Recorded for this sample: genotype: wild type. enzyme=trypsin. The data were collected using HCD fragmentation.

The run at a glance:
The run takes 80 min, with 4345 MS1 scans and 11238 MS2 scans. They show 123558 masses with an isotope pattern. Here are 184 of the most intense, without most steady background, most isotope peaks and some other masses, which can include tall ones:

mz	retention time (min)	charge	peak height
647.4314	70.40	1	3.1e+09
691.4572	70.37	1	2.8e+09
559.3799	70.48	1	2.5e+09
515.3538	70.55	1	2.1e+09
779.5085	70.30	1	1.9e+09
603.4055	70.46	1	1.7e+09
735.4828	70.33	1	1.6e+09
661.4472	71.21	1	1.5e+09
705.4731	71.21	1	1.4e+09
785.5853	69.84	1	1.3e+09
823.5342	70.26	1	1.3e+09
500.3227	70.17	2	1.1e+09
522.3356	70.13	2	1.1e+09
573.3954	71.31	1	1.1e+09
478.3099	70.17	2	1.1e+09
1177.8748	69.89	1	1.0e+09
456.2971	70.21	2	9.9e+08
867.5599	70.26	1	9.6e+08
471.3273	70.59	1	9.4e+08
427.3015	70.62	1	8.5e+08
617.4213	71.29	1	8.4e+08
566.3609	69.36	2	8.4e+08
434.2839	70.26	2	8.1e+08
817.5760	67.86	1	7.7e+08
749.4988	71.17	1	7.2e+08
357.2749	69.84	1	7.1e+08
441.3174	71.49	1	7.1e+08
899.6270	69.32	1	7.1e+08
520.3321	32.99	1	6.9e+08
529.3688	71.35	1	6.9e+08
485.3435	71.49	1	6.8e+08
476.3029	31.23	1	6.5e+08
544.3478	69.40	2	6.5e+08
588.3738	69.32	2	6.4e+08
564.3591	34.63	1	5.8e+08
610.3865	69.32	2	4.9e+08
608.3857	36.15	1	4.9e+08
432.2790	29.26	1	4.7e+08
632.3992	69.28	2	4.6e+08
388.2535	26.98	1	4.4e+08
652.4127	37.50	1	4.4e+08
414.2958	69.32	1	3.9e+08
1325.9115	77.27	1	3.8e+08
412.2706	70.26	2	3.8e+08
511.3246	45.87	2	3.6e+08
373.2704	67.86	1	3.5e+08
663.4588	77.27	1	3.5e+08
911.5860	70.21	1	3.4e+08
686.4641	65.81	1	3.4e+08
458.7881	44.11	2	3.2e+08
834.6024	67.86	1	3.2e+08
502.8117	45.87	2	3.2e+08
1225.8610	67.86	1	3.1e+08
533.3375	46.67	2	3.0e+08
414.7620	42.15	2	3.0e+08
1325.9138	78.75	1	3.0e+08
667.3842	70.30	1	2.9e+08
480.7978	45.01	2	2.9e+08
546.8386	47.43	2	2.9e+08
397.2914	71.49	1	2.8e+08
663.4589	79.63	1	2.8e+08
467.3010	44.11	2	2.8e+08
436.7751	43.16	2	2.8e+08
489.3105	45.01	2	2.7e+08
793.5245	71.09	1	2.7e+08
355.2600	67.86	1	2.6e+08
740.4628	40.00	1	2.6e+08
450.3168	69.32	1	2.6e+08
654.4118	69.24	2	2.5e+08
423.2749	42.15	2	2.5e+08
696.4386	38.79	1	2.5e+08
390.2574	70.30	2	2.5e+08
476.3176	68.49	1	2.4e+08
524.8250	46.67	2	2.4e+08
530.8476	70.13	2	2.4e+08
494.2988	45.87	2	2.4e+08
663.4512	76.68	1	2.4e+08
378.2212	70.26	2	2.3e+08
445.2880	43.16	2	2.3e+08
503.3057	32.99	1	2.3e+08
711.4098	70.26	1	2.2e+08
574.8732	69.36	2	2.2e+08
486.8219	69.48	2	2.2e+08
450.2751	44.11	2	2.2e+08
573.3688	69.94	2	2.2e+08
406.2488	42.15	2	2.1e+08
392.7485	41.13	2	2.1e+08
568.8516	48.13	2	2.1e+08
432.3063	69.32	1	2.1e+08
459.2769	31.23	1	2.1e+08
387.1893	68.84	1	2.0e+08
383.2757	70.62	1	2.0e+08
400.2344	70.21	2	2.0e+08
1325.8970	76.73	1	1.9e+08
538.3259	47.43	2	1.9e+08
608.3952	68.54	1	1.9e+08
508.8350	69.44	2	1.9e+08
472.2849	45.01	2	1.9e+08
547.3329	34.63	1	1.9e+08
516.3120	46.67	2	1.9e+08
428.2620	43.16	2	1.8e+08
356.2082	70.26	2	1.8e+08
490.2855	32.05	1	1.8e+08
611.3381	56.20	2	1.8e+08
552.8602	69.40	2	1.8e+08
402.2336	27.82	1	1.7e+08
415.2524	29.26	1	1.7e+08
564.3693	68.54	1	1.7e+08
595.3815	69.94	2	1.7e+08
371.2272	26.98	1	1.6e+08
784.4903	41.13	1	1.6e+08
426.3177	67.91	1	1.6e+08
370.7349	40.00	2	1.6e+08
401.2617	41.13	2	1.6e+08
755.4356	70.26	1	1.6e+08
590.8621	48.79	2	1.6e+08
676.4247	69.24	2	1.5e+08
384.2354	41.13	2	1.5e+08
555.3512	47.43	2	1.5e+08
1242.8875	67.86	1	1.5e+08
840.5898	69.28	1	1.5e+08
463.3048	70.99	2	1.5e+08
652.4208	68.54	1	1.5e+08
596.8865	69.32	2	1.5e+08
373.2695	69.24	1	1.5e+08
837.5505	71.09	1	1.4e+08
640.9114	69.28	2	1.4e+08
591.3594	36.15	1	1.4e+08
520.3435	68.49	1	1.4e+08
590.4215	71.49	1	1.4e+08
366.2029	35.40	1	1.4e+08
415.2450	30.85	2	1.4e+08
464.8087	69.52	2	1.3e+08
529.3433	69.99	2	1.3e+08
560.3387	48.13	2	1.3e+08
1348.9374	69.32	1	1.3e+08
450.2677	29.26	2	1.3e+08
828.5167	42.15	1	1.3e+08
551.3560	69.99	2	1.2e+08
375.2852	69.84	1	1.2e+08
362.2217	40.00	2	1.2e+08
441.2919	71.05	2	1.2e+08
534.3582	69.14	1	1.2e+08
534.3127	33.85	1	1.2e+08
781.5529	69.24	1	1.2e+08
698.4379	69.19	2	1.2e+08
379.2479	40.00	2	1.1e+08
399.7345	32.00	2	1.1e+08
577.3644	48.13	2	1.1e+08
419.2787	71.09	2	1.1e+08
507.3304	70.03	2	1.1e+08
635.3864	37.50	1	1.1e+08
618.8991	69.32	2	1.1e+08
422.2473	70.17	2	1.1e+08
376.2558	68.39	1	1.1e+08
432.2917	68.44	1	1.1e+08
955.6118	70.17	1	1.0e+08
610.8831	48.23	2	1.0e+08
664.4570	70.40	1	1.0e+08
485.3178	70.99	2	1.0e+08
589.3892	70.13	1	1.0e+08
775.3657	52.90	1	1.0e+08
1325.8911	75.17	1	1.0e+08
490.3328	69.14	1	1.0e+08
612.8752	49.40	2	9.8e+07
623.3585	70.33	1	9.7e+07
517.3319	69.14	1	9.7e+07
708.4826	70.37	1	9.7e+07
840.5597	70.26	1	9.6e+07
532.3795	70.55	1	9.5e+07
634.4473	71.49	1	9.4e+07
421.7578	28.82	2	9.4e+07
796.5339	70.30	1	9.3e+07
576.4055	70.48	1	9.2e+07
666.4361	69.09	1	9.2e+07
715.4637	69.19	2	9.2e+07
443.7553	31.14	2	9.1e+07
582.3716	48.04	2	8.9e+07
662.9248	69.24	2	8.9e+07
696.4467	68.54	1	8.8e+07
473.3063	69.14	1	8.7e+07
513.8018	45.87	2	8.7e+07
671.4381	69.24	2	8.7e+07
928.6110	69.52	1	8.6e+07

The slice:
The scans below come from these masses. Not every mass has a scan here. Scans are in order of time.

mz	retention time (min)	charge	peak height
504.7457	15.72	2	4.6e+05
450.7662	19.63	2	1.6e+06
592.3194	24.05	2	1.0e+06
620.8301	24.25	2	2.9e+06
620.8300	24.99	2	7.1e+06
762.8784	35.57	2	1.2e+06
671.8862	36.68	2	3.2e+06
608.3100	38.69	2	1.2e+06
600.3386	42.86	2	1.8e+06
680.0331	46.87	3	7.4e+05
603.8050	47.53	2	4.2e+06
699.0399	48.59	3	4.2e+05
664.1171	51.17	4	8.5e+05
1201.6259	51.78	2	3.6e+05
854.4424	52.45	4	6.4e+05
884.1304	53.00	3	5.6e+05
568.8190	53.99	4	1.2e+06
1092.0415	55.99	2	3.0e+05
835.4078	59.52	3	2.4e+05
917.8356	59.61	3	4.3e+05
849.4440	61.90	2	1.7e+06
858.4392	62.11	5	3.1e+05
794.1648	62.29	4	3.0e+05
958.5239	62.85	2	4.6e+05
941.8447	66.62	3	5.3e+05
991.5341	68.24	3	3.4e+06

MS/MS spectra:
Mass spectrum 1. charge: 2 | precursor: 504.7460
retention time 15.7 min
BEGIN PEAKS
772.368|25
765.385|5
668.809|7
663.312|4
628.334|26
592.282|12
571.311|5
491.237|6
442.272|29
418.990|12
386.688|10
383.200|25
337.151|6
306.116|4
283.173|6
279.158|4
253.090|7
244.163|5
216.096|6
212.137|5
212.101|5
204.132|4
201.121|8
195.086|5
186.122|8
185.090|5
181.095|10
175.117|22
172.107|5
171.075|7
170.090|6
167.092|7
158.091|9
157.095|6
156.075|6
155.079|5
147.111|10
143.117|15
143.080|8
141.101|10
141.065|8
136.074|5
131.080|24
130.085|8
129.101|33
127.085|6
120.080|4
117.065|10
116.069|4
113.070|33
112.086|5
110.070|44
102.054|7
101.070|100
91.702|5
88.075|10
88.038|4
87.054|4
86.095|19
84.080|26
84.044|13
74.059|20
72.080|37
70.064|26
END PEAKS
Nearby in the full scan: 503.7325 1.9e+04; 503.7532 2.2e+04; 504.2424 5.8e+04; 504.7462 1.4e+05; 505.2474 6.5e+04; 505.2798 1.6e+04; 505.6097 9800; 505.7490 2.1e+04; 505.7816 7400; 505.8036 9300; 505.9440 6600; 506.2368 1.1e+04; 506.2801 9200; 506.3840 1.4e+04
Matches: {"[Carbamidomethyl]-ADHGEPIGR": "fair", "AD[Carbamidomethyl]HGEPIGR": "speculative"}
Too few site-determining ions to place the modification firmly.
Peak identities (first sequence): 101.070 -> a1, 110.070 -> imm H, 442.272 -> y4, 628.334 -> y6, 70.064 -> imm P, 383.200 -> y7++, 175.117 -> y1, 86.095 -> imm L/I, 84.044 -> imm E-H2O, 158.091 -> y1-NH3, 102.054 -> imm E, 216.096 -> a2, 112.086 -> imm R-NH3, 765.385 -> y7, 571.311 -> y5, 88.038 -> imm D

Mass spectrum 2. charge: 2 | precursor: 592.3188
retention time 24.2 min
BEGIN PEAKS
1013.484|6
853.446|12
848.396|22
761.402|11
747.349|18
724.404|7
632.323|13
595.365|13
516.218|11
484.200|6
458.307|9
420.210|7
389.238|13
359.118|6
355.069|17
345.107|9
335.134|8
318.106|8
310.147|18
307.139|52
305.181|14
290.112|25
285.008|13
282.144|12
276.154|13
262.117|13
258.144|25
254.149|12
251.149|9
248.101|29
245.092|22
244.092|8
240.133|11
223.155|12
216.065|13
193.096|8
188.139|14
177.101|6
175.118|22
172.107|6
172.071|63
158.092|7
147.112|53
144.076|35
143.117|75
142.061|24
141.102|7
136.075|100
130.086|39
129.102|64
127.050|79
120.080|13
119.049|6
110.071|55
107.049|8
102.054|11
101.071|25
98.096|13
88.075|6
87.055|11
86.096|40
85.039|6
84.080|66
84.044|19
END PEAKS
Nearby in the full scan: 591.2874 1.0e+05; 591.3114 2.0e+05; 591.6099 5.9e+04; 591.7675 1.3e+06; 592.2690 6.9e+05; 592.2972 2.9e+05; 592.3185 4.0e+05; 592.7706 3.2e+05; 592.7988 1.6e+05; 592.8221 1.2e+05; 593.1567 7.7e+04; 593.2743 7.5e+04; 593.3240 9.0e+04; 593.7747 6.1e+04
Matches: {"TAHIVLEDGTK": "firm"}
Peak identities: 84.080 -> imm K-NH3, 129.102 -> y1-H2O, 110.071 -> imm H, 147.112 -> y1, 86.096 -> imm L/I, 130.086 -> y1-NH3, 84.044 -> imm E-H2O, 310.147 -> b3, 305.181 -> y3, 102.054 -> imm E, 761.402 -> y7, 420.210 -> y4

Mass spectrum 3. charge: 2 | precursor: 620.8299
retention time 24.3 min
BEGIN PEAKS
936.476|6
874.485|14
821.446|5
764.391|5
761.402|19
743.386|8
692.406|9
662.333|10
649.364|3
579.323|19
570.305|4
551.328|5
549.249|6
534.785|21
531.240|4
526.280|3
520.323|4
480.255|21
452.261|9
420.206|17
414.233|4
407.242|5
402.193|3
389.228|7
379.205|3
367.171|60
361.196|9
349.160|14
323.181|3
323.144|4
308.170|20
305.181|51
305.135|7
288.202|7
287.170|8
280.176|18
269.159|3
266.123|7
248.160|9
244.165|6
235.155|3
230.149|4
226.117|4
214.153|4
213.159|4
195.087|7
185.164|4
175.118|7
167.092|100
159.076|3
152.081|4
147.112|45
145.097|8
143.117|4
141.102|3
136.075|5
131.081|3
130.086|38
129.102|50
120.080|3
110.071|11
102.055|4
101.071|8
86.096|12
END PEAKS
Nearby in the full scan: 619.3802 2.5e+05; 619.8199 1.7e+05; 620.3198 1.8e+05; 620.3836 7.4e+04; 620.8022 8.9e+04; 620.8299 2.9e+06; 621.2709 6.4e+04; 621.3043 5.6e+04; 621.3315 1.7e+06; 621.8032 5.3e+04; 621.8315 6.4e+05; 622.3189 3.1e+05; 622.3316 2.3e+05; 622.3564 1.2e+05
Against scan 2, this peptide measures about 57.02 Da heavier. Shared peaks include scan 2's y1, y3, y4 and y7. Shifted by that mass: scan 2's b3 to 367.171.
Matches: {"TAH[Carbamidomethyl]IVLEDGTK": "good"}
Peak identities: 367.171 -> b3, 305.181 -> y3, 129.102 -> y1-H2O, 147.112 -> y1, 130.086 -> y1-NH3, 534.785 -> y9++, 480.255 -> b4, 308.170 -> internal H[Carbamidomethyl]I, 579.323 -> b5, 761.402 -> y7, 280.176 -> internal H[Carbamidomethyl]I-CO, 420.206 -> y4, 874.485 -> y8, 349.160 -> b3-H2O, 86.096 -> imm L/I, 110.071 -> imm H, 662.333 -> y6, 248.160 -> y2, 452.261 -> a4, 692.406 -> b6, 287.170 -> y3-H2O, 743.386 -> y7-H2O, 145.097 -> a2, 266.123 -> y5-H2O++, 549.249 -> y5, 936.476 -> b8, 551.328 -> a5, 821.446 -> b7, 570.305 -> y10++, 230.149 -> y2-H2O, 213.159 -> internal IV, 102.055 -> imm E, 531.240 -> y5-H2O, 520.323 -> internal H[Carbamidomethyl]IVL, 185.164 -> internal IV-CO, 379.205 -> internal AH[Carbamidomethyl]I, 131.081 -> internal GT-CO, 402.193 -> y4-H2O, 159.076 -> internal GT

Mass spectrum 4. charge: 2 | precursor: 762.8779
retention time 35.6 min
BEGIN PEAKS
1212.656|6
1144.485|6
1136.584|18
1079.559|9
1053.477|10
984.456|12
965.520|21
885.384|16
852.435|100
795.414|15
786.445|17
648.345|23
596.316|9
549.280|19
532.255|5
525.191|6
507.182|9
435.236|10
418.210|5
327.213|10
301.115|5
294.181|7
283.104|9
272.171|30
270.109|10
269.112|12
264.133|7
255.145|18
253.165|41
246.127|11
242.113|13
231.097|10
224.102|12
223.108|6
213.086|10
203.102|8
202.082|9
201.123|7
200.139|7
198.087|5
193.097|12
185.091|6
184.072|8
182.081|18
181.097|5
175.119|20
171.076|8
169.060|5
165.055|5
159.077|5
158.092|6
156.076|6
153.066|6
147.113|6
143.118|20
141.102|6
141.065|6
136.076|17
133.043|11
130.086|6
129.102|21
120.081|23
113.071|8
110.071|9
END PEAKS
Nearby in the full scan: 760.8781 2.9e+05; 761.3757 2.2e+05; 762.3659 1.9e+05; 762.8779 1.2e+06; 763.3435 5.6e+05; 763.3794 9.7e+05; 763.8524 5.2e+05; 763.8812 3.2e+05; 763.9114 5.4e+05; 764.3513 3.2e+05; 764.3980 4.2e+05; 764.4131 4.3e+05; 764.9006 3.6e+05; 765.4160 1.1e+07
Matches: {"ASTEGNIGFVNYPR": "firm"}
Peak identities: 852.435 -> y7, 272.171 -> y2, 648.345 -> y5, 120.081 -> imm F, 965.520 -> y8, 175.119 -> y1, 549.280 -> y4, 255.145 -> y2-NH3, 1136.584 -> y10, 136.076 -> imm Y, 795.414 -> y6, 242.113 -> b3-H2O, 231.097 -> internal TE, 435.236 -> y3, 213.086 -> internal TE-H2O, 1079.559 -> y9, 283.104 -> internal EGN-H2O, 203.102 -> internal TE-CO, 141.065 -> b2-H2O, 158.092 -> y1-NH3, 301.115 -> internal EGN, 159.077 -> b2, 532.255 -> y4-NH3, 418.210 -> y3-NH3

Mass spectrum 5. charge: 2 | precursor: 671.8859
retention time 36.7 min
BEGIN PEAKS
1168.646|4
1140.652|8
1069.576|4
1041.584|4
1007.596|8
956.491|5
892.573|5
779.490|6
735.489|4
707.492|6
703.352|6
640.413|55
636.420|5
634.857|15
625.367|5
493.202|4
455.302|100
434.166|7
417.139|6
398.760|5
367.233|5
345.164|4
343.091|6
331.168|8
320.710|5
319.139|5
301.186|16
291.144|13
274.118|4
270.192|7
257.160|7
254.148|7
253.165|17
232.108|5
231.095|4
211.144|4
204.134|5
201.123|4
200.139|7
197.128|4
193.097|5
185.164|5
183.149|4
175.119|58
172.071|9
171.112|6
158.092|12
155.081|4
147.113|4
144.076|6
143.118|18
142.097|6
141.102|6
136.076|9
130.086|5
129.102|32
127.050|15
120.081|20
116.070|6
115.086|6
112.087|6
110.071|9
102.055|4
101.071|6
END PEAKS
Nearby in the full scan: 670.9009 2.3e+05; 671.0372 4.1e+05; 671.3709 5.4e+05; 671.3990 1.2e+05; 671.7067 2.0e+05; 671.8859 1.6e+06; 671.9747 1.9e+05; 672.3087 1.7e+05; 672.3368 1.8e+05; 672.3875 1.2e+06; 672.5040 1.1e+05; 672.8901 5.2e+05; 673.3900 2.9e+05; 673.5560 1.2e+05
Matches: {"[Carbamidomethyl]-NFDLRPGVIVR": "fair"}
Peak identities: 455.302 -> y8++, 175.119 -> y1, 640.413 -> y6, 120.081 -> imm F, 291.144 -> a2, 158.092 -> y1-NH3, 172.071 -> b1, 1140.652 -> a10, 1007.596 -> y9-NH3, 434.166 -> b3, 270.192 -> internal LR, 257.160 -> y2-NH3, 254.148 -> internal PGV, 112.087 -> imm R-NH3, 703.352 -> b5, 144.076 -> a1, 417.139 -> b3-NH3, 779.490 -> y7-NH3, 892.573 -> y8-NH3, 319.139 -> b2, 367.233 -> internal PGVI, 320.710 -> y6++, 398.760 -> y7++, 956.491 -> b8, 1069.576 -> b9, 1041.584 -> a9, 155.081 -> internal PG, 1168.646 -> b10

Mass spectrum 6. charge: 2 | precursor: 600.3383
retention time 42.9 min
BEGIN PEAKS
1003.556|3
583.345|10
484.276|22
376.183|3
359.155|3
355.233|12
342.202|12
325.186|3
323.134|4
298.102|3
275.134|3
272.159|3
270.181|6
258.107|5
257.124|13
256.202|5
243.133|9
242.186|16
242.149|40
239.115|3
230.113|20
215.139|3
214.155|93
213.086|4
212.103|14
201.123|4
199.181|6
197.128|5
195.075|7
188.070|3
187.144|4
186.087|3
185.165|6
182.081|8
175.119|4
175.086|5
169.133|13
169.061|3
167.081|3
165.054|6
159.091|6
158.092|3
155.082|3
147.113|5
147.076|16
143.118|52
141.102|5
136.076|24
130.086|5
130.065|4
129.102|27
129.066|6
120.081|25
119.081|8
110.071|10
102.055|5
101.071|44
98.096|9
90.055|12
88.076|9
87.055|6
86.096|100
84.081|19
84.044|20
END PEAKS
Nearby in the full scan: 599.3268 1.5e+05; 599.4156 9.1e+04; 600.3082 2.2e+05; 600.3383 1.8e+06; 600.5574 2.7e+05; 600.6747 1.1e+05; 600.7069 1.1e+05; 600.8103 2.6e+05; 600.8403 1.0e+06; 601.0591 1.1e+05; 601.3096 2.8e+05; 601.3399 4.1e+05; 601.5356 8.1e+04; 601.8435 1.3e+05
Matches: {"[Carbamidomethyl]-AILEVLQTQGA": "good"}
Peak identities: 86.096 -> imm L/I, 214.155 -> a2, 101.071 -> a1, 242.149 -> b2, 484.276 -> b4, 230.113 -> internal QT, 84.044 -> imm E-H2O, 147.076 -> y2, 212.103 -> internal QT-H2O, 257.124 -> y3-H2O, 342.202 -> internal LEV, 355.233 -> b3, 90.055 -> y1, 583.345 -> b5, 243.133 -> internal LE, 129.066 -> b1, 258.107 -> y3-NH3, 102.055 -> imm E, 215.139 -> internal LE-CO, 158.092 -> internal QG-CO, 275.134 -> y3, 359.155 -> y4-NH3, 186.087 -> internal QG, 376.183 -> y4

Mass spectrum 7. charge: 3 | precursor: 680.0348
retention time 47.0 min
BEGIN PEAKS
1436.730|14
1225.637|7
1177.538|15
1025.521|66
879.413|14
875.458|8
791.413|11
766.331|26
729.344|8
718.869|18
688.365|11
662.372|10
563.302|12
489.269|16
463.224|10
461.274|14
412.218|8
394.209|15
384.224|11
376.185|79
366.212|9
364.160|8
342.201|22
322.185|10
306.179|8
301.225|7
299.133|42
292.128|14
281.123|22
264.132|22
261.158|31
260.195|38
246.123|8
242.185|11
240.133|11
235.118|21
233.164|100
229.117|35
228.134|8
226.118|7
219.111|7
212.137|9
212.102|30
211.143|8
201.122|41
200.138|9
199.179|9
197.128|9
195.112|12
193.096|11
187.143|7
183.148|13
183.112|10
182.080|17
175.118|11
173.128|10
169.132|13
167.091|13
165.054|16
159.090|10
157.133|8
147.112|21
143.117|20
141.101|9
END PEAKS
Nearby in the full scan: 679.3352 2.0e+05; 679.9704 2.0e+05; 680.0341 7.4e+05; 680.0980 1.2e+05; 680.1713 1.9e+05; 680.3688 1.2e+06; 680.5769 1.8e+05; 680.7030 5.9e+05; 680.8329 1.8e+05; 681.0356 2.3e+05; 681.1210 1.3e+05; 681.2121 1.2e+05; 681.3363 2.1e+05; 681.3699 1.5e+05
Matches: {"FIDLIPNSLPHEVTSDIK": "firm"}
Peak identities: 233.164 -> a2, 376.185 -> b3, 1025.521 -> y9, 299.133 -> internal PNS, 260.195 -> y2, 261.158 -> b2, 281.123 -> internal PNS-H2O, 342.201 -> internal IDL, 147.112 -> y1, 718.869 -> y13++, 489.269 -> b4, 1436.730 -> y13, 461.274 -> a4, 563.302 -> y5, 791.413 -> y7, 242.185 -> y2-H2O, 662.372 -> y6, 463.224 -> internal PHEV, 412.218 -> internal IPNS, 364.160 -> internal PHE, 1225.637 -> y11

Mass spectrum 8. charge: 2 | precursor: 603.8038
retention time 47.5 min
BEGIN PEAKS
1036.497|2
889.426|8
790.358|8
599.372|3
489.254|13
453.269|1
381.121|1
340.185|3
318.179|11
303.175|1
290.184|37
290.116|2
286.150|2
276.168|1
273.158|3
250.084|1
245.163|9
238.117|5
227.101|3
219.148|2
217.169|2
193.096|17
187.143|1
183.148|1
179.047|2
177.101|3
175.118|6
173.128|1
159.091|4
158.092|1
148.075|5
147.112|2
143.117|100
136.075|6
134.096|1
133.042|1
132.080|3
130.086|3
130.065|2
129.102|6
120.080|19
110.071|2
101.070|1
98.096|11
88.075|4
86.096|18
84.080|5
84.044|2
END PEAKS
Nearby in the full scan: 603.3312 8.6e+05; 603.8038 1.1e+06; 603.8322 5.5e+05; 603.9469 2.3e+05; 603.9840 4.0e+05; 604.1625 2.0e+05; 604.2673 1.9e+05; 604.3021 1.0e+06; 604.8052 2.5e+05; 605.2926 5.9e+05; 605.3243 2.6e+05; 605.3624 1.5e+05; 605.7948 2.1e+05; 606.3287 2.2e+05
Matches: {"[Carbamidomethyl]-IFVWDWQR": "good"}
Peak identities: 143.117 -> a1, 290.184 -> a2, 120.080 -> imm F, 86.096 -> imm L/I, 489.254 -> y3, 318.179 -> b2, 889.426 -> y6, 790.358 -> y5, 175.118 -> y1, 159.091 -> imm W, 1036.497 -> y7, 84.044 -> imm Q-NH3, 286.150 -> y2-NH3, 101.070 -> imm Q, 303.175 -> y2, 158.092 -> y1-NH3

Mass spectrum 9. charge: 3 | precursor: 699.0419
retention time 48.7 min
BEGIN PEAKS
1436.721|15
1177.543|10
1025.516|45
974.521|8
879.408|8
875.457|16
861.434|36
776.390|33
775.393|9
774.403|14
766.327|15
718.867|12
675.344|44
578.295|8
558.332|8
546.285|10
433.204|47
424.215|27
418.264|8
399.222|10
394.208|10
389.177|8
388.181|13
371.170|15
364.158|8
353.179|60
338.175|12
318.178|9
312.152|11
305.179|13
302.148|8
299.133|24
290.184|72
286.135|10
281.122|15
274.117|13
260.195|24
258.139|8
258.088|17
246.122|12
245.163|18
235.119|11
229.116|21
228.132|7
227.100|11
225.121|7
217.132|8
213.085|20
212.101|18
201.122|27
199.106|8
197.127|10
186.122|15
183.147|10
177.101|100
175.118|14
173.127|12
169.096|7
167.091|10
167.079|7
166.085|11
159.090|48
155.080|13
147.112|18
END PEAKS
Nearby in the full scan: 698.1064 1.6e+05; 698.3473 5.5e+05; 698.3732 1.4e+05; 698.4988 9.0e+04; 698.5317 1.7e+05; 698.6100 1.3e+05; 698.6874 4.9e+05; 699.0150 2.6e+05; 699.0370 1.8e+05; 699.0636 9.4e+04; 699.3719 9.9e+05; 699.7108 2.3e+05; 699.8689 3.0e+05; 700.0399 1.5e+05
Matches: {"[Carbamidomethyl]-FIDLIPNSLPHEVTSDIK": "tentative"}
Peak identities: 177.101 -> a1, 290.184 -> a2, 433.204 -> b3, 1025.516 -> y9, 260.195 -> y2, 299.133 -> internal PNS, 147.112 -> y1, 281.122 -> internal PNS-H2O, 1436.721 -> y13, 718.867 -> y13++, 546.285 -> b4, 318.178 -> b2, 364.158 -> internal PHE

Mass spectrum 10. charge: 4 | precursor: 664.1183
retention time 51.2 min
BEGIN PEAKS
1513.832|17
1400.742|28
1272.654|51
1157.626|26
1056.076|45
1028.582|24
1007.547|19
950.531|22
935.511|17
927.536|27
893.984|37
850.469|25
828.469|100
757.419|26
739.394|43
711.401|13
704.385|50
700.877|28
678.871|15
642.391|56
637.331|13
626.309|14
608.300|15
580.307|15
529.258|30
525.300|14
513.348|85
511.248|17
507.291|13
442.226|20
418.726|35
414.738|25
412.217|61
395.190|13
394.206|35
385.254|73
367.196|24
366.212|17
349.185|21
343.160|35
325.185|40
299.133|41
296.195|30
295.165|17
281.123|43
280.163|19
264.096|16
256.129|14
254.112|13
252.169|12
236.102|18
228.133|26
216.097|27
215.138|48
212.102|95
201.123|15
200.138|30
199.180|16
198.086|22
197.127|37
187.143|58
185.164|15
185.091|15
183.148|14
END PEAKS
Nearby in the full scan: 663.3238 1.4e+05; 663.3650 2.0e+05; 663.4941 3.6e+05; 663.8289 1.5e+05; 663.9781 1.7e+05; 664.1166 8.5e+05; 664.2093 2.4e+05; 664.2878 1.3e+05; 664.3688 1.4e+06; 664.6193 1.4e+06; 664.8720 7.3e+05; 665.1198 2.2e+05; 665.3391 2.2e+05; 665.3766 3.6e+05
Matches: {"[Carbamidomethyl]-GTTLIPNLSSVLKDETVWEKPLR": "speculative"}
Peak identities: 828.469 -> y6, 212.102 -> internal PN, 513.348 -> y4, 385.254 -> y3, 412.217 -> b4-H2O, 187.143 -> internal TL-CO, 642.391 -> y5, 1272.654 -> y10, 704.385 -> y18+++, 215.138 -> internal TL, 1056.076 -> y18++, 299.133 -> b3-H2O, 325.185 -> internal IPN, 893.984 -> y15++, 197.127 -> internal TL-H2O, 200.138 -> internal NL-CO, 700.877 -> y11++, 1400.742 -> y11, 927.536 -> y7, 216.097 -> b2, 1157.626 -> y9, 228.133 -> internal NL, 757.419 -> y12++, 850.469 -> y14++, 414.738 -> y6++, 1028.582 -> y8, 198.086 -> b2-H2O, 950.531 -> y16++, 1007.547 -> y17++, 1513.832 -> y12, 201.123 -> internal LS, 525.300 -> b5-H2O

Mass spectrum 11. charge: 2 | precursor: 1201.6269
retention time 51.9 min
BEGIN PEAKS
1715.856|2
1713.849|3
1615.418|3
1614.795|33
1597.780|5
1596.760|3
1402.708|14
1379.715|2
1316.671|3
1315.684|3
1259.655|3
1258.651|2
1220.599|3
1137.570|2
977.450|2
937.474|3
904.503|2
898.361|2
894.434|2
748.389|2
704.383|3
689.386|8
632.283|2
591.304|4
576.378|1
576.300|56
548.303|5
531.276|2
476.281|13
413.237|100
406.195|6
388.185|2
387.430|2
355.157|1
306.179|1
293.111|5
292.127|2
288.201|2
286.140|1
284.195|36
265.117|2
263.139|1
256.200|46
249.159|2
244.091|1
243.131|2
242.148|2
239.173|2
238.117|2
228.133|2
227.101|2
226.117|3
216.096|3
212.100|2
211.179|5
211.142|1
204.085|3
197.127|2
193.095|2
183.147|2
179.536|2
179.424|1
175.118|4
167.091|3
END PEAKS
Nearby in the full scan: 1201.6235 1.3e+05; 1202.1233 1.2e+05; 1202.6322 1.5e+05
Matches: {"[Carbamidomethyl]-IIEYLVPDSGPEQSLLDTSLR": "fair"}
Peak identities: 413.237 -> b3, 576.300 -> b4, 256.200 -> a2, 284.195 -> b2, 1614.795 -> y15, 1402.708 -> y13, 476.281 -> y4, 689.386 -> b5, 406.195 -> internal IEY, 293.111 -> internal EY, 548.303 -> a4, 1597.780 -> y15-NH3, 591.304 -> y5, 175.118 -> y1, 1713.849 -> y16, 1315.684 -> y12, 216.096 -> internal QS, 1596.760 -> y15-H2O, 704.383 -> y6, 1259.655 -> y11 13C, 1258.651 -> y11, 904.503 -> y8, 227.101 -> internal PE, 265.117 -> internal EY-CO, 288.201 -> y2, 388.185 -> internal IEY-H2O, 243.131 -> internal IE, 197.127 -> internal VP, 355.157 -> internal PEQ

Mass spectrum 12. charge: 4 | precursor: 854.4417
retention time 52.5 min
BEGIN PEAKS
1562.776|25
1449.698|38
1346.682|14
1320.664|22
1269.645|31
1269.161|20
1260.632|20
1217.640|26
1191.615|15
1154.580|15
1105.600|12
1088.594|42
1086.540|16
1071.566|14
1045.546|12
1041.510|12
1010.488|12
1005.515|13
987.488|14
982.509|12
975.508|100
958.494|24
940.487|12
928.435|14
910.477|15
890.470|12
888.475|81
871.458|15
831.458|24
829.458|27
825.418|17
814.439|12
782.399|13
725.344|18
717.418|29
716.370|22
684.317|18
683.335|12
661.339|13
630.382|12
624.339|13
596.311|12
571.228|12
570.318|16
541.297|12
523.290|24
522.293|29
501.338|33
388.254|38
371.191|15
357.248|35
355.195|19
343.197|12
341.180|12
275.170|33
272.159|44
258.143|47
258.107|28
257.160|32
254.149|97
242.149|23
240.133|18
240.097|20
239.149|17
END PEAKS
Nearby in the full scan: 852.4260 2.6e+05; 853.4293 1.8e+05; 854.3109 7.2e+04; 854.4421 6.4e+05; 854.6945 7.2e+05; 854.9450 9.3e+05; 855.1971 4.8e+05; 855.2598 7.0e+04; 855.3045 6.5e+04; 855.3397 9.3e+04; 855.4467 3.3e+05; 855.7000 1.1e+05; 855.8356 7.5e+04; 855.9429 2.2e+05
Matches: {"[Carbamidomethyl]-LTGLTSSIPDMILGHLFSQEELSGNSELIQK": "speculative", "LTGLTSSIPDMILGH[Carbamidomethyl]LFSQEELSGNSELIQK": "speculative"}
Too few site-determining ions to place the modification firmly.
Peak identities (first sequence): 975.508 -> y9, 254.149 -> b2-H2O, 888.475 -> y8, 258.143 -> y2-NH3, 272.159 -> b2, 1088.594 -> y10, 388.254 -> y3, 501.338 -> y4, 275.170 -> y2, 257.160 -> y2-H2O, 717.418 -> y6, 258.107 -> internal QE, 1217.640 -> y11, 831.458 -> y7, 958.494 -> y9-NH3, 242.149 -> internal IQ, 240.097 -> internal QE-H2O, 871.458 -> y8-NH3, 1346.682 -> y12, 1071.566 -> y10-NH3, 814.439 -> y7-NH3, 630.382 -> y5

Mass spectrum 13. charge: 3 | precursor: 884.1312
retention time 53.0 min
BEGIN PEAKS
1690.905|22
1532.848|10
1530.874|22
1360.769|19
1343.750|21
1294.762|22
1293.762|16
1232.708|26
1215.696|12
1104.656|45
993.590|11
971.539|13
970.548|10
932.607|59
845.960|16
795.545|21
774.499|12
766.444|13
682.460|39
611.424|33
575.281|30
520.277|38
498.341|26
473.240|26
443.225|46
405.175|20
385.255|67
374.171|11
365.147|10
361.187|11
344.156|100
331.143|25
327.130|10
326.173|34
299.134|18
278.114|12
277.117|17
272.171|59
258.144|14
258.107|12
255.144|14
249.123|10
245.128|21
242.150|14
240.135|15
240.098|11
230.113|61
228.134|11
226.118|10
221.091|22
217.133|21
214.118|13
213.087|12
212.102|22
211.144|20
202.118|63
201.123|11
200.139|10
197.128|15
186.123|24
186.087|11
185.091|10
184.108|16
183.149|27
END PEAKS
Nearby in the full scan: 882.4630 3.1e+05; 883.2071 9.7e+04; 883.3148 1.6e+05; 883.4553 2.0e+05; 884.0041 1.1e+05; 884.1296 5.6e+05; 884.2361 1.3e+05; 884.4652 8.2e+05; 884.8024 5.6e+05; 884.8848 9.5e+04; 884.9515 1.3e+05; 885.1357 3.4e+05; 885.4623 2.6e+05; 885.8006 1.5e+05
Matches: {"[Carbamidomethyl]-TANVFEQIC[Carbamidomethyl]GLQQGDHLALILPR": "fair"}
Peak identities: 344.156 -> b3, 385.255 -> y3, 202.118 -> a2, 230.113 -> b2, 932.607 -> y8, 272.171 -> y2, 443.225 -> b4, 1104.656 -> y10, 682.460 -> y6, 611.424 -> y5, 183.149 -> internal LP-CO, 1232.708 -> y11, 498.341 -> y4, 331.143 -> internal IC[Carbamidomethyl]G, 186.123 -> internal NV-CO, 212.102 -> b2-H2O, 1530.874 -> y14, 1690.905 -> y15, 1343.750 -> y12-NH3, 795.545 -> y7, 405.175 -> internal FEQ, 211.144 -> internal LP, 1360.769 -> y12, 277.117 -> internal FE, 845.960 -> y15++, 255.144 -> y2-NH3, 242.150 -> internal QI, 214.118 -> internal NV, 258.107 -> internal EQ, 186.087 -> internal AN, 361.187 -> internal NVF, 240.098 -> internal EQ-H2O, 327.130 -> b3-NH3, 249.123 -> internal FE-CO

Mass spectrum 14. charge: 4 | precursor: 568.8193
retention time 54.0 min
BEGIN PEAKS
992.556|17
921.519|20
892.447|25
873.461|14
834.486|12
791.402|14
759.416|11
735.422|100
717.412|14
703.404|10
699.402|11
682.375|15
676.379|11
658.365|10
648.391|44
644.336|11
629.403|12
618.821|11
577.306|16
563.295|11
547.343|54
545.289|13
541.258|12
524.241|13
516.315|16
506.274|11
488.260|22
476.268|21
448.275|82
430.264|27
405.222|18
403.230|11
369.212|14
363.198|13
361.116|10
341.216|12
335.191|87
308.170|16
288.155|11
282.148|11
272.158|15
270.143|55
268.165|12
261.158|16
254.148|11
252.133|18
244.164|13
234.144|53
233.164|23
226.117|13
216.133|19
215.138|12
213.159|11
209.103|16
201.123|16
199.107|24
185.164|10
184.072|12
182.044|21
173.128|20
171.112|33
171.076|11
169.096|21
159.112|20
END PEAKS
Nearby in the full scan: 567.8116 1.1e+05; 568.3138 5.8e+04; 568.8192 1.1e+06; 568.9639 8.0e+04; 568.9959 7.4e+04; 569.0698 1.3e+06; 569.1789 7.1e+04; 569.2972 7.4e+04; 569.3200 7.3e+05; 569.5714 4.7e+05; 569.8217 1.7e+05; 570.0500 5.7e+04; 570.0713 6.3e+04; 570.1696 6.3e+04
Matches: {"TPAVHASLDKFLASVSTVLTSK": "tentative", "TPAVHASLDKFIASVSTVLTSK": "tentative"}
Leucine and isoleucine cannot be told apart here.
Peak identities (first sequence): 735.422 -> y7, 335.191 -> y3, 448.275 -> y4, 270.143 -> b3, 547.343 -> y5, 234.144 -> y2, 648.391 -> y6, 171.112 -> a2, 430.264 -> y4-H2O, 892.447 -> b9, 199.107 -> b2, 233.164 -> internal FL-CO, 488.260 -> b5-H2O, 169.096 -> internal PA, 921.519 -> y9, 173.128 -> internal SL-CO, 216.133 -> y2-H2O, 252.133 -> b3-H2O, 405.222 -> internal PAVH, 992.556 -> y10, 209.103 -> internal HA, 308.170 -> internal AVH, 201.123 -> internal SL, 261.158 -> internal FL, 577.306 -> b6, 272.158 -> internal ASL, 369.212 -> b4, 717.412 -> y7-H2O, 268.165 -> internal PAV, 215.138 -> internal LT, 341.216 -> a4, 834.486 -> y8, 759.416 -> b8-H2O, 254.148 -> internal ASL-H2O, 213.159 -> internal VL, 288.155 -> internal VST, 506.274 -> b5, 563.295 -> internal PAVHAS, 185.164 -> internal VL-CO

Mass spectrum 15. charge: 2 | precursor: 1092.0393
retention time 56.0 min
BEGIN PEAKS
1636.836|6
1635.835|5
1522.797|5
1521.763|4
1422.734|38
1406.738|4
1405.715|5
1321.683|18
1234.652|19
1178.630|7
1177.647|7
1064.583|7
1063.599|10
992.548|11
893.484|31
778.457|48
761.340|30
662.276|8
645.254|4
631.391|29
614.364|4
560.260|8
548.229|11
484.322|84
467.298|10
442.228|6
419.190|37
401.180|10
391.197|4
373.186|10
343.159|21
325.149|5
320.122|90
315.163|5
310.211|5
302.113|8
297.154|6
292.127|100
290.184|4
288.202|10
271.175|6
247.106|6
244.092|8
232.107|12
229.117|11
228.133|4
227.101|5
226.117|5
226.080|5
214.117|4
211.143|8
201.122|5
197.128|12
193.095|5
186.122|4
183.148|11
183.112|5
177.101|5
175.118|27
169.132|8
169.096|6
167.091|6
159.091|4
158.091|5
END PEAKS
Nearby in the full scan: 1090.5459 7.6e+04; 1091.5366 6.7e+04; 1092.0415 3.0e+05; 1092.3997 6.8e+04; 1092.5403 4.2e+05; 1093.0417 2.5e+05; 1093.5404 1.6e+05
Matches: {"[Carbamidomethyl]-DFVENVTSGNAVDFFPVLR": "fair"}
Peak identities: 292.127 -> a2, 320.122 -> b2, 484.322 -> y4, 778.457 -> y6, 1422.734 -> y13, 419.190 -> b3, 893.484 -> y7, 761.340 -> b6, 631.391 -> y5, 175.118 -> y1, 343.159 -> internal VEN, 1234.652 -> y11, 1321.683 -> y12, 197.128 -> internal PV, 548.229 -> b4, 229.117 -> internal VE, 992.548 -> y8, 288.202 -> y2, 1063.599 -> y9, 467.298 -> y4-NH3, 401.180 -> b3-H2O, 302.113 -> b2-H2O, 169.132 -> internal PV-CO, 662.276 -> b5, 244.092 -> internal EN, 271.175 -> y2-NH3, 297.154 -> internal NVT-H2O, 1636.836 -> y15 13C, 442.228 -> internal VENV, 158.091 -> y1-NH3, 1635.835 -> y15, 1405.715 -> y13-NH3, 183.112 -> internal VT-H2O, 226.080 -> internal EN-H2O, 310.211 -> internal PVL, 325.149 -> internal VEN-H2O, 201.122 -> internal VT, 315.163 -> internal NVT, 214.117 -> internal NV, 645.254 -> b5-NH3, 614.364 -> y5-NH3, 391.197 -> a3, 186.122 -> internal NV-CO

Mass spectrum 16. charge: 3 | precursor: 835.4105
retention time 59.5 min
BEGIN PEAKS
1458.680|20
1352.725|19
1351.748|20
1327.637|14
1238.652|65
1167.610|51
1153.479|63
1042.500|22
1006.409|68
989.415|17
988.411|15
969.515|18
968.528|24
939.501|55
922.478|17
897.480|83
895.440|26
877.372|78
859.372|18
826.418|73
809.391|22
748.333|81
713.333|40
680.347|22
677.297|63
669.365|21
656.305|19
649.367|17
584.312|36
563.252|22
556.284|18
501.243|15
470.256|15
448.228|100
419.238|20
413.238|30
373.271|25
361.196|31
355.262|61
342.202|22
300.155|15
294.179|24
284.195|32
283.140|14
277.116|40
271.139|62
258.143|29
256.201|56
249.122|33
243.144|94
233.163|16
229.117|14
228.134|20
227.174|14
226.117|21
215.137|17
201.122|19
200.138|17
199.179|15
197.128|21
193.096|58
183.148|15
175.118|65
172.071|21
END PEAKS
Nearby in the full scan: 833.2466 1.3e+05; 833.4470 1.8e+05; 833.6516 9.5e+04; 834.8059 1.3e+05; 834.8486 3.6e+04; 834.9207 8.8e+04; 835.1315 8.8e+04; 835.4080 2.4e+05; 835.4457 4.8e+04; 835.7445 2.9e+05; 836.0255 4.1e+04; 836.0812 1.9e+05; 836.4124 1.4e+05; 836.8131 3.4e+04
Matches: {"[Carbamidomethyl]-NVTFHGILLDALFEEANDSWR": "good"}
Peak identities: 448.228 -> y3, 243.144 -> a2, 748.333 -> y6, 877.372 -> y7, 826.418 -> b7, 1006.409 -> y8, 1238.652 -> b11, 175.118 -> y1, 677.297 -> y5, 1153.479 -> y9, 271.139 -> b2, 939.501 -> b8, 1167.610 -> b10, 277.116 -> internal FE, 713.333 -> b6, 584.312 -> b10++, 249.122 -> internal TF, 284.195 -> internal GIL, 361.196 -> y2, 413.238 -> internal LLDA, 563.252 -> y4, 809.391 -> b7-NH3, 342.202 -> internal LLD, 172.071 -> b1, 201.122 -> internal VT, 859.372 -> y7-H2O, 922.478 -> b8-NH3, 989.415 -> y8-H2O 13C, 300.155 -> internal LDA, 501.243 -> b4-H2O, 988.411 -> y8-H2O, 199.179 -> internal IL-CO, 470.256 -> b8++, 229.117 -> internal LD, 227.174 -> internal IL

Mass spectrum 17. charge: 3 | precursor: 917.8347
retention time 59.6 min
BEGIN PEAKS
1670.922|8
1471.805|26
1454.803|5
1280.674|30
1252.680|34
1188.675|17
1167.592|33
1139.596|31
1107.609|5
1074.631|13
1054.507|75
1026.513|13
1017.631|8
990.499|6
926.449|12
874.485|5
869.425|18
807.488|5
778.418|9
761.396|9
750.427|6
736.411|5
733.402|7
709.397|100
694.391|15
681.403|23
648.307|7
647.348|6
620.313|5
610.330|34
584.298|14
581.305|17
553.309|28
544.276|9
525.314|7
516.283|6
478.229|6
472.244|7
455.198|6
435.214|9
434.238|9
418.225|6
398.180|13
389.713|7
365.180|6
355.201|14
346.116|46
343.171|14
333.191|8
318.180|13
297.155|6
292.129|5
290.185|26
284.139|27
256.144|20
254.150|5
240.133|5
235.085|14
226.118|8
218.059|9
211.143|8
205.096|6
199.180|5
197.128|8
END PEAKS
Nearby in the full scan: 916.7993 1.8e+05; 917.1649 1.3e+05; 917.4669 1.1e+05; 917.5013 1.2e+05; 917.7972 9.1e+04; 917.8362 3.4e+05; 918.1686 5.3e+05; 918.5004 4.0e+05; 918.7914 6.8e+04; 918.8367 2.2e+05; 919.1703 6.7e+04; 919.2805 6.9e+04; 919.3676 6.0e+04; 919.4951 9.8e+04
Matches: {"[Carbamidomethyl]-REPIGVC[Carbamidomethyl]GQIIPWNGPLIIFTWK": "fair"}
Peak identities: 709.397 -> b6, 1054.507 -> b9, 346.116 -> internal C[Carbamidomethyl]GQ, 1252.680 -> a11, 610.330 -> b5, 1167.592 -> b10, 1139.596 -> a10, 1280.674 -> b11, 553.309 -> b4, 284.139 -> internal PW, 1471.805 -> y12, 681.403 -> a6, 256.144 -> internal PW-CO, 869.425 -> b7, 1188.675 -> y10, 581.305 -> y4, 694.391 -> y5, 584.298 -> b10++, 355.201 -> b6++, 343.171 -> b2, 1074.631 -> y9, 1026.513 -> a9, 398.180 -> internal PWN, 926.449 -> b8, 434.238 -> y3, 435.214 -> b7++, 218.059 -> internal C[Carbamidomethyl]G, 333.191 -> y2, 211.143 -> internal PI, 525.314 -> a4, 297.155 -> b5-NH3++, 736.411 -> y12++

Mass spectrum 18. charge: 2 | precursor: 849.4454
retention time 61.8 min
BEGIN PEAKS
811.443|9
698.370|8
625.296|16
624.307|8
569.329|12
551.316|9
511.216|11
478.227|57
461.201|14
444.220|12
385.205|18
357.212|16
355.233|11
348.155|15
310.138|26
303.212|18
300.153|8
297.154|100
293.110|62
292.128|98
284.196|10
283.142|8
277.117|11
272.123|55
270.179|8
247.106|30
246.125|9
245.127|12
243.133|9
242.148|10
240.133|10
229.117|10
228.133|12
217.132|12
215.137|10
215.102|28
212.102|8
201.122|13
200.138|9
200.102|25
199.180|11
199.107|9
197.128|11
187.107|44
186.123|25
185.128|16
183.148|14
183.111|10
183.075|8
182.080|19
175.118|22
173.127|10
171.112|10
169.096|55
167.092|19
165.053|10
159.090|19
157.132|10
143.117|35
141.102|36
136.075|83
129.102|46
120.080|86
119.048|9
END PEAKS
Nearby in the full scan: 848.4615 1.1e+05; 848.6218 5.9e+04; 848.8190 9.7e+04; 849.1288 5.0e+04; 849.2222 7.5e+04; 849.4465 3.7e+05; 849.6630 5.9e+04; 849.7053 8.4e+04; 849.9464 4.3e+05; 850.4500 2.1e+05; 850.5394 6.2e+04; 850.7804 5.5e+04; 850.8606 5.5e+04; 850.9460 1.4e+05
Matches: {"DVGILALEVYFPAQY": "firm"}
Peak identities: 297.154 -> internal PAQ, 292.128 -> y2-H2O, 120.080 -> imm F, 136.075 -> imm Y, 293.110 -> y2-NH3, 478.227 -> y4, 272.123 -> b3, 187.107 -> a2, 215.102 -> b2, 310.138 -> y2, 182.080 -> y1, 385.205 -> b4, 357.212 -> a4, 625.296 -> y5, 461.201 -> y4-NH3, 569.329 -> b6, 444.220 -> internal FPAQ, 355.233 -> internal GILA, 284.196 -> internal GIL, 551.316 -> b6-H2O, 270.179 -> internal VGI

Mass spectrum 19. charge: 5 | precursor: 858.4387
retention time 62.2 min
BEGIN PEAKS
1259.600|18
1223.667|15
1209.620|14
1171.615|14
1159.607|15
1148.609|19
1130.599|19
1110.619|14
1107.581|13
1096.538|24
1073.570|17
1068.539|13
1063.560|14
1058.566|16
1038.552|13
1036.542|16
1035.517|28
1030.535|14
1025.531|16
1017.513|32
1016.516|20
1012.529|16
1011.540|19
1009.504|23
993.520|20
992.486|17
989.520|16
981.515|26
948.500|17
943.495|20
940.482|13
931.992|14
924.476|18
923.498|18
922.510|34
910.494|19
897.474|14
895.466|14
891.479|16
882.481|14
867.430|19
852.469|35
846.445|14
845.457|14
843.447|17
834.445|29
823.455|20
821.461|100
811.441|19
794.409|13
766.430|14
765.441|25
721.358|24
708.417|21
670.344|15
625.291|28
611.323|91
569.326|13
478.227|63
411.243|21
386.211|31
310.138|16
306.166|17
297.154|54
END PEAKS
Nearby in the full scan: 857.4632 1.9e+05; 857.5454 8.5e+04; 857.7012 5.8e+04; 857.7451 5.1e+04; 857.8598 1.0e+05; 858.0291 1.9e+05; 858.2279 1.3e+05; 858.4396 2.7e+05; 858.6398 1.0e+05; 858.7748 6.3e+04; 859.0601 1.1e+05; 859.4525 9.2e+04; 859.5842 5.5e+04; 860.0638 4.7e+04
Matches: {"KYSVWIGGSILASLFTFQQMWISKQEYDESGPSIVHR": "good"}
Peak identities: 852.469 -> y8, 834.445 -> b7, 981.515 -> y9, 765.441 -> y7, 1096.538 -> y10, 721.358 -> y18+++, 708.417 -> y6, 411.243 -> y3, 1259.600 -> y11, 1073.570 -> b10-H2O, 891.479 -> b8

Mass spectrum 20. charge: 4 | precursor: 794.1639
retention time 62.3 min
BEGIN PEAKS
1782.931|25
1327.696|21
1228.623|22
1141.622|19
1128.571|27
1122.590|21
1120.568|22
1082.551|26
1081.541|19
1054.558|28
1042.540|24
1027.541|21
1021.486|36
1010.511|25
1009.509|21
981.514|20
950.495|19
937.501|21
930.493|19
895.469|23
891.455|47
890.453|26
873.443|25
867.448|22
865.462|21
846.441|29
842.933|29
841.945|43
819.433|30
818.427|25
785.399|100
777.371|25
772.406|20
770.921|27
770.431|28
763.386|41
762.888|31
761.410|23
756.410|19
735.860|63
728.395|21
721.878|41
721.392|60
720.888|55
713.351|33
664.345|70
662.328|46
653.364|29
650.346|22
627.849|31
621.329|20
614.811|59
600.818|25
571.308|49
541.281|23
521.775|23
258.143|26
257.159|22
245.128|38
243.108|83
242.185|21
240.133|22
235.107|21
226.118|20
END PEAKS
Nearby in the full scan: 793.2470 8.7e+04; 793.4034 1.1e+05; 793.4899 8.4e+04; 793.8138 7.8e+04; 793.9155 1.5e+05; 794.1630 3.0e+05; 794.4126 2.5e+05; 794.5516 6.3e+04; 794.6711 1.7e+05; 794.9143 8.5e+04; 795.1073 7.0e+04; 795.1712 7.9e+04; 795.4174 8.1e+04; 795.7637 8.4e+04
Matches: {"SFPFVSKTLGVDFIDVATKVMIGESIDEK at M+1": "good"}
Peak identities: 891.455 -> y8 13C, 1021.486 -> y9, 258.143 -> y2-H2O, 890.453 -> y8, 777.371 -> y7, 818.427 -> b23+++, 761.410 -> b14-NH3++, 1120.568 -> y10, 1009.509 -> b28+++, 865.462 -> y16-H2O++, 235.107 -> b2

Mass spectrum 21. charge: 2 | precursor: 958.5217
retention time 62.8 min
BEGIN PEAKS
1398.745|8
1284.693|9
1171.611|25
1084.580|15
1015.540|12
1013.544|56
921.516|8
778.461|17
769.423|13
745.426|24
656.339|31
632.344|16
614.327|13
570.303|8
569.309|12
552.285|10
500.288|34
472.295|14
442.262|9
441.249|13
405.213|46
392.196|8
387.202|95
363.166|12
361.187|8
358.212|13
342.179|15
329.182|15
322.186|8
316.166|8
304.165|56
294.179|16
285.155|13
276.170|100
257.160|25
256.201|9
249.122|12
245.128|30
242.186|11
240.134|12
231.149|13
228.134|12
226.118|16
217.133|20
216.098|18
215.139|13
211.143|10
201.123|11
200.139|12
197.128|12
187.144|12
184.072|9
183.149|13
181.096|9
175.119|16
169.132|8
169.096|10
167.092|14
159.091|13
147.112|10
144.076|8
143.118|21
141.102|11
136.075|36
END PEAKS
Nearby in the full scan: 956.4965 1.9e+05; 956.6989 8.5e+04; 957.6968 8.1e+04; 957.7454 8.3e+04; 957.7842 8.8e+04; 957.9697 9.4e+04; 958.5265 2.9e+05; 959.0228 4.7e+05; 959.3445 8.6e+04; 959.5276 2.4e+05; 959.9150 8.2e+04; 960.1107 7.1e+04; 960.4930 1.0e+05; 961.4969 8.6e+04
Matches: {"[Carbamidomethyl]-VFTLNLSAPFISQFFK": "fair"}
Peak identities: 276.170 -> a2, 387.202 -> b3-H2O, 1013.544 -> y8, 304.165 -> b2, 405.213 -> b3, 500.288 -> b4-H2O, 656.339 -> y5, 245.128 -> internal PF, 1171.611 -> y10, 745.426 -> b6, 217.133 -> internal PF-CO, 216.098 -> internal SQ, 632.344 -> b5, 294.179 -> y2, 1084.580 -> y9, 329.182 -> internal TLN, 769.423 -> y6, 441.249 -> y3, 358.212 -> internal PFI, 614.327 -> b5-H2O, 215.139 -> internal TL, 363.166 -> internal SQF, 228.134 -> internal LN, 200.139 -> internal LN-CO, 249.122 -> internal FT, 197.128 -> internal TL-H2O, 187.144 -> internal TL-CO, 569.309 -> y4, 141.102 -> internal AP-CO, 201.123 -> internal LS, 147.112 -> y1, 169.096 -> internal AP, 552.285 -> y4-NH3, 442.262 -> internal TLNL, 1284.693 -> y11, 1398.745 -> y12, 316.166 -> internal APF

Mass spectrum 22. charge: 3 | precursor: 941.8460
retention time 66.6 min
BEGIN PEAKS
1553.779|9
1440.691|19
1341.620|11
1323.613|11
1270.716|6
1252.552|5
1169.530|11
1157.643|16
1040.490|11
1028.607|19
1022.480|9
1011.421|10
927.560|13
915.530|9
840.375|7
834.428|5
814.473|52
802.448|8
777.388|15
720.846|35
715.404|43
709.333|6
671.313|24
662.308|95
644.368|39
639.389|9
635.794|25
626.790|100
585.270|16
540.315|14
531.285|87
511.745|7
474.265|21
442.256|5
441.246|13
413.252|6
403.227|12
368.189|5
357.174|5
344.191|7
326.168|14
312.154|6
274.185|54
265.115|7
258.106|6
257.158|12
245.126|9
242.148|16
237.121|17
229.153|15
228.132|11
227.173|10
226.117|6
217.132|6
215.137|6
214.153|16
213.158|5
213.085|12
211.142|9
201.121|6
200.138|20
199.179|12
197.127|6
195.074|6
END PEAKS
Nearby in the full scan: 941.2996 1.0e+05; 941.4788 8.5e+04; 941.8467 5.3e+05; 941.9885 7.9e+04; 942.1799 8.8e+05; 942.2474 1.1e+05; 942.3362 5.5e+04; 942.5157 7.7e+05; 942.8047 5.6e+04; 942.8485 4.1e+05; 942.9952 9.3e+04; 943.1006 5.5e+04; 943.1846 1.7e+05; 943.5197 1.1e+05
Matches: {"[Carbamidomethyl]-IAGC[Carbamidomethyl]LHMTVETAVLIETLVALGAEVR": "speculative", "IAGC[Carbamidomethyl]LH[Carbamidomethyl]MTVETAVLIETLVALGAEVR": "speculative"}
Too few site-determining ions to place the modification firmly.
Peak identities (first sequence): 626.790 -> b11-H2O++, 662.308 -> b12-H2O++, 531.285 -> y5, 274.185 -> y2, 814.473 -> y8, 715.404 -> y7, 644.368 -> y6, 720.846 -> b13++, 635.794 -> b11++, 671.313 -> b12++, 474.265 -> y4, 1440.691 -> b13, 1028.607 -> y10, 242.148 -> b2, 585.270 -> b10++, 1157.643 -> y11, 214.153 -> a2, 777.388 -> b14++, 927.560 -> y9, 257.158 -> y2-NH3, 199.179 -> internal LI-CO, 403.227 -> y3, 1040.490 -> b9, 1341.620 -> b12, 1169.530 -> b10, 1323.613 -> b12-H2O, 227.173 -> internal LI, 1553.779 -> b14, 1022.480 -> b9-H2O, 840.375 -> b7, 511.745 -> b9-H2O++, 1270.716 -> y12, 709.333 -> b6, 197.127 -> internal TL-H2O, 201.121 -> internal TV, 215.137 -> internal TL, 258.106 -> internal GAE, 357.174 -> internal GAEV, 213.158 -> internal VL

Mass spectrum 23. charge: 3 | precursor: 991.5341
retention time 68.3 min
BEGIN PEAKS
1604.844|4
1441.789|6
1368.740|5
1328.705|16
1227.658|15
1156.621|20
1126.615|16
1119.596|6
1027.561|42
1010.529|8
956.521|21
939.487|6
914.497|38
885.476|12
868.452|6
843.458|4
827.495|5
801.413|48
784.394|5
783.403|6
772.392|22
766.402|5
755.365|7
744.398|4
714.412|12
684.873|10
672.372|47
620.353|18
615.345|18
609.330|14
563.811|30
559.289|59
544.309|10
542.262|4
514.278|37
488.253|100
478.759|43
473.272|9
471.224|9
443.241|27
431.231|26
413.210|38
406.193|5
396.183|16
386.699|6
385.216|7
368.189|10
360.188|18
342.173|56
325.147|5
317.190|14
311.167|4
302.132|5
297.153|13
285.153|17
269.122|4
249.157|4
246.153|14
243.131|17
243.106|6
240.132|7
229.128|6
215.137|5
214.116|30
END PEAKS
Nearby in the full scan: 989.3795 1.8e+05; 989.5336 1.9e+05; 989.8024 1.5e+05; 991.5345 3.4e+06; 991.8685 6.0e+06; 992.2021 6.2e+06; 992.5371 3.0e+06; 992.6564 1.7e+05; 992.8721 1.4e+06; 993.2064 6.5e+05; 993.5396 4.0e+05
Matches: {"[Carbamidomethyl]-VGAGAPVYLAAVLEYLTAEILELAGNAAR": "tentative"}
Peak identities: 488.253 -> y5, 559.289 -> y6, 342.173 -> b4, 801.413 -> y8, 672.372 -> y7, 413.210 -> b5, 914.497 -> y9, 214.116 -> b2, 431.231 -> y4, 772.392 -> b8, 1156.621 -> y11, 360.188 -> internal PVY, 615.345 -> internal PVYLAA, 285.153 -> b3, 243.131 -> internal LE, 1328.705 -> y13, 1126.615 -> b12, 1227.658 -> y12, 609.330 -> b7, 317.190 -> y3, 246.153 -> y2, 297.153 -> internal AGAP, 885.476 -> b9, 544.309 -> internal PVYLA, 471.224 -> y5-NH3, 473.272 -> internal PVYL, 385.216 -> a5, 243.106 -> internal AGN, 229.128 -> y2-NH3, 783.403 -> y8-H2O, 1441.789 -> y14, 302.132 -> internal TAE, 784.394 -> y8-NH3, 406.193 -> internal LEY, 1368.740 -> b14, 215.137 -> internal LT, 542.262 -> y6-NH3, 744.398 -> a8, 1604.844 -> y15

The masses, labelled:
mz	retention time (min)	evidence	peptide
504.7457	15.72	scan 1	[Carbamidomethyl]-ADHGEPIGR (uncertain)
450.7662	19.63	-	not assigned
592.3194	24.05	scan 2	TAHIVLEDGTK
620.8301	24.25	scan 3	TAH[Carbamidomethyl]IVLEDGTK
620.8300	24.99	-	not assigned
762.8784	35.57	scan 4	ASTEGNIGFVNYPR
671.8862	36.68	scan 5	[Carbamidomethyl]-NFDLRPGVIVR (uncertain)
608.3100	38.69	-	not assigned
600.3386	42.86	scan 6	[Carbamidomethyl]-AILEVLQTQGA
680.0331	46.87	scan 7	FIDLIPNSLPHEVTSDIK
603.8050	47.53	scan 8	[Carbamidomethyl]-IFVWDWQR
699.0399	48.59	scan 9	[Carbamidomethyl]-FIDLIPNSLPHEVTSDIK (only a guess)
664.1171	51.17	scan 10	[Carbamidomethyl]-GTTLIPNLSSVLKDETVWEKPLR (only a guess)
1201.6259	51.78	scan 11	[Carbamidomethyl]-IIEYLVPDSGPEQSLLDTSLR (uncertain)
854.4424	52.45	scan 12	[Carbamidomethyl]-LTGLTSSIPDMILGHLFSQEELSGNSELIQK (only a guess)
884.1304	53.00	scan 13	[Carbamidomethyl]-TANVFEQIC[Carbamidomethyl]GLQQGDHLALILPR (uncertain)
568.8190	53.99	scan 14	TPAVHASLDKFLASVSTVLTSK (I or L uncertain)
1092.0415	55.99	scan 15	[Carbamidomethyl]-DFVENVTSGNAVDFFPVLR (uncertain)
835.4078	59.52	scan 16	[Carbamidomethyl]-NVTFHGILLDALFEEANDSWR
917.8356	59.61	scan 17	[Carbamidomethyl]-REPIGVC[Carbamidomethyl]GQIIPWNGPLIIFTWK (uncertain)
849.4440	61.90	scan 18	DVGILALEVYFPAQY
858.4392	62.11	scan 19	KYSVWIGGSILASLFTFQQMWISKQEYDESGPSIVHR
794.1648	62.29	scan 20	SFPFVSKTLGVDFIDVATKVMIGESIDEK at M+1
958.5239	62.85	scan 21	[Carbamidomethyl]-VFTLNLSAPFISQFFK (uncertain)
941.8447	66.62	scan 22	[Carbamidomethyl]-IAGC[Carbamidomethyl]LHMTVETAVLIETLVALGAEVR (only a guess)
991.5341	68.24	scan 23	[Carbamidomethyl]-VGAGAPVYLAAVLEYLTAEILELAGNAAR (only a guess)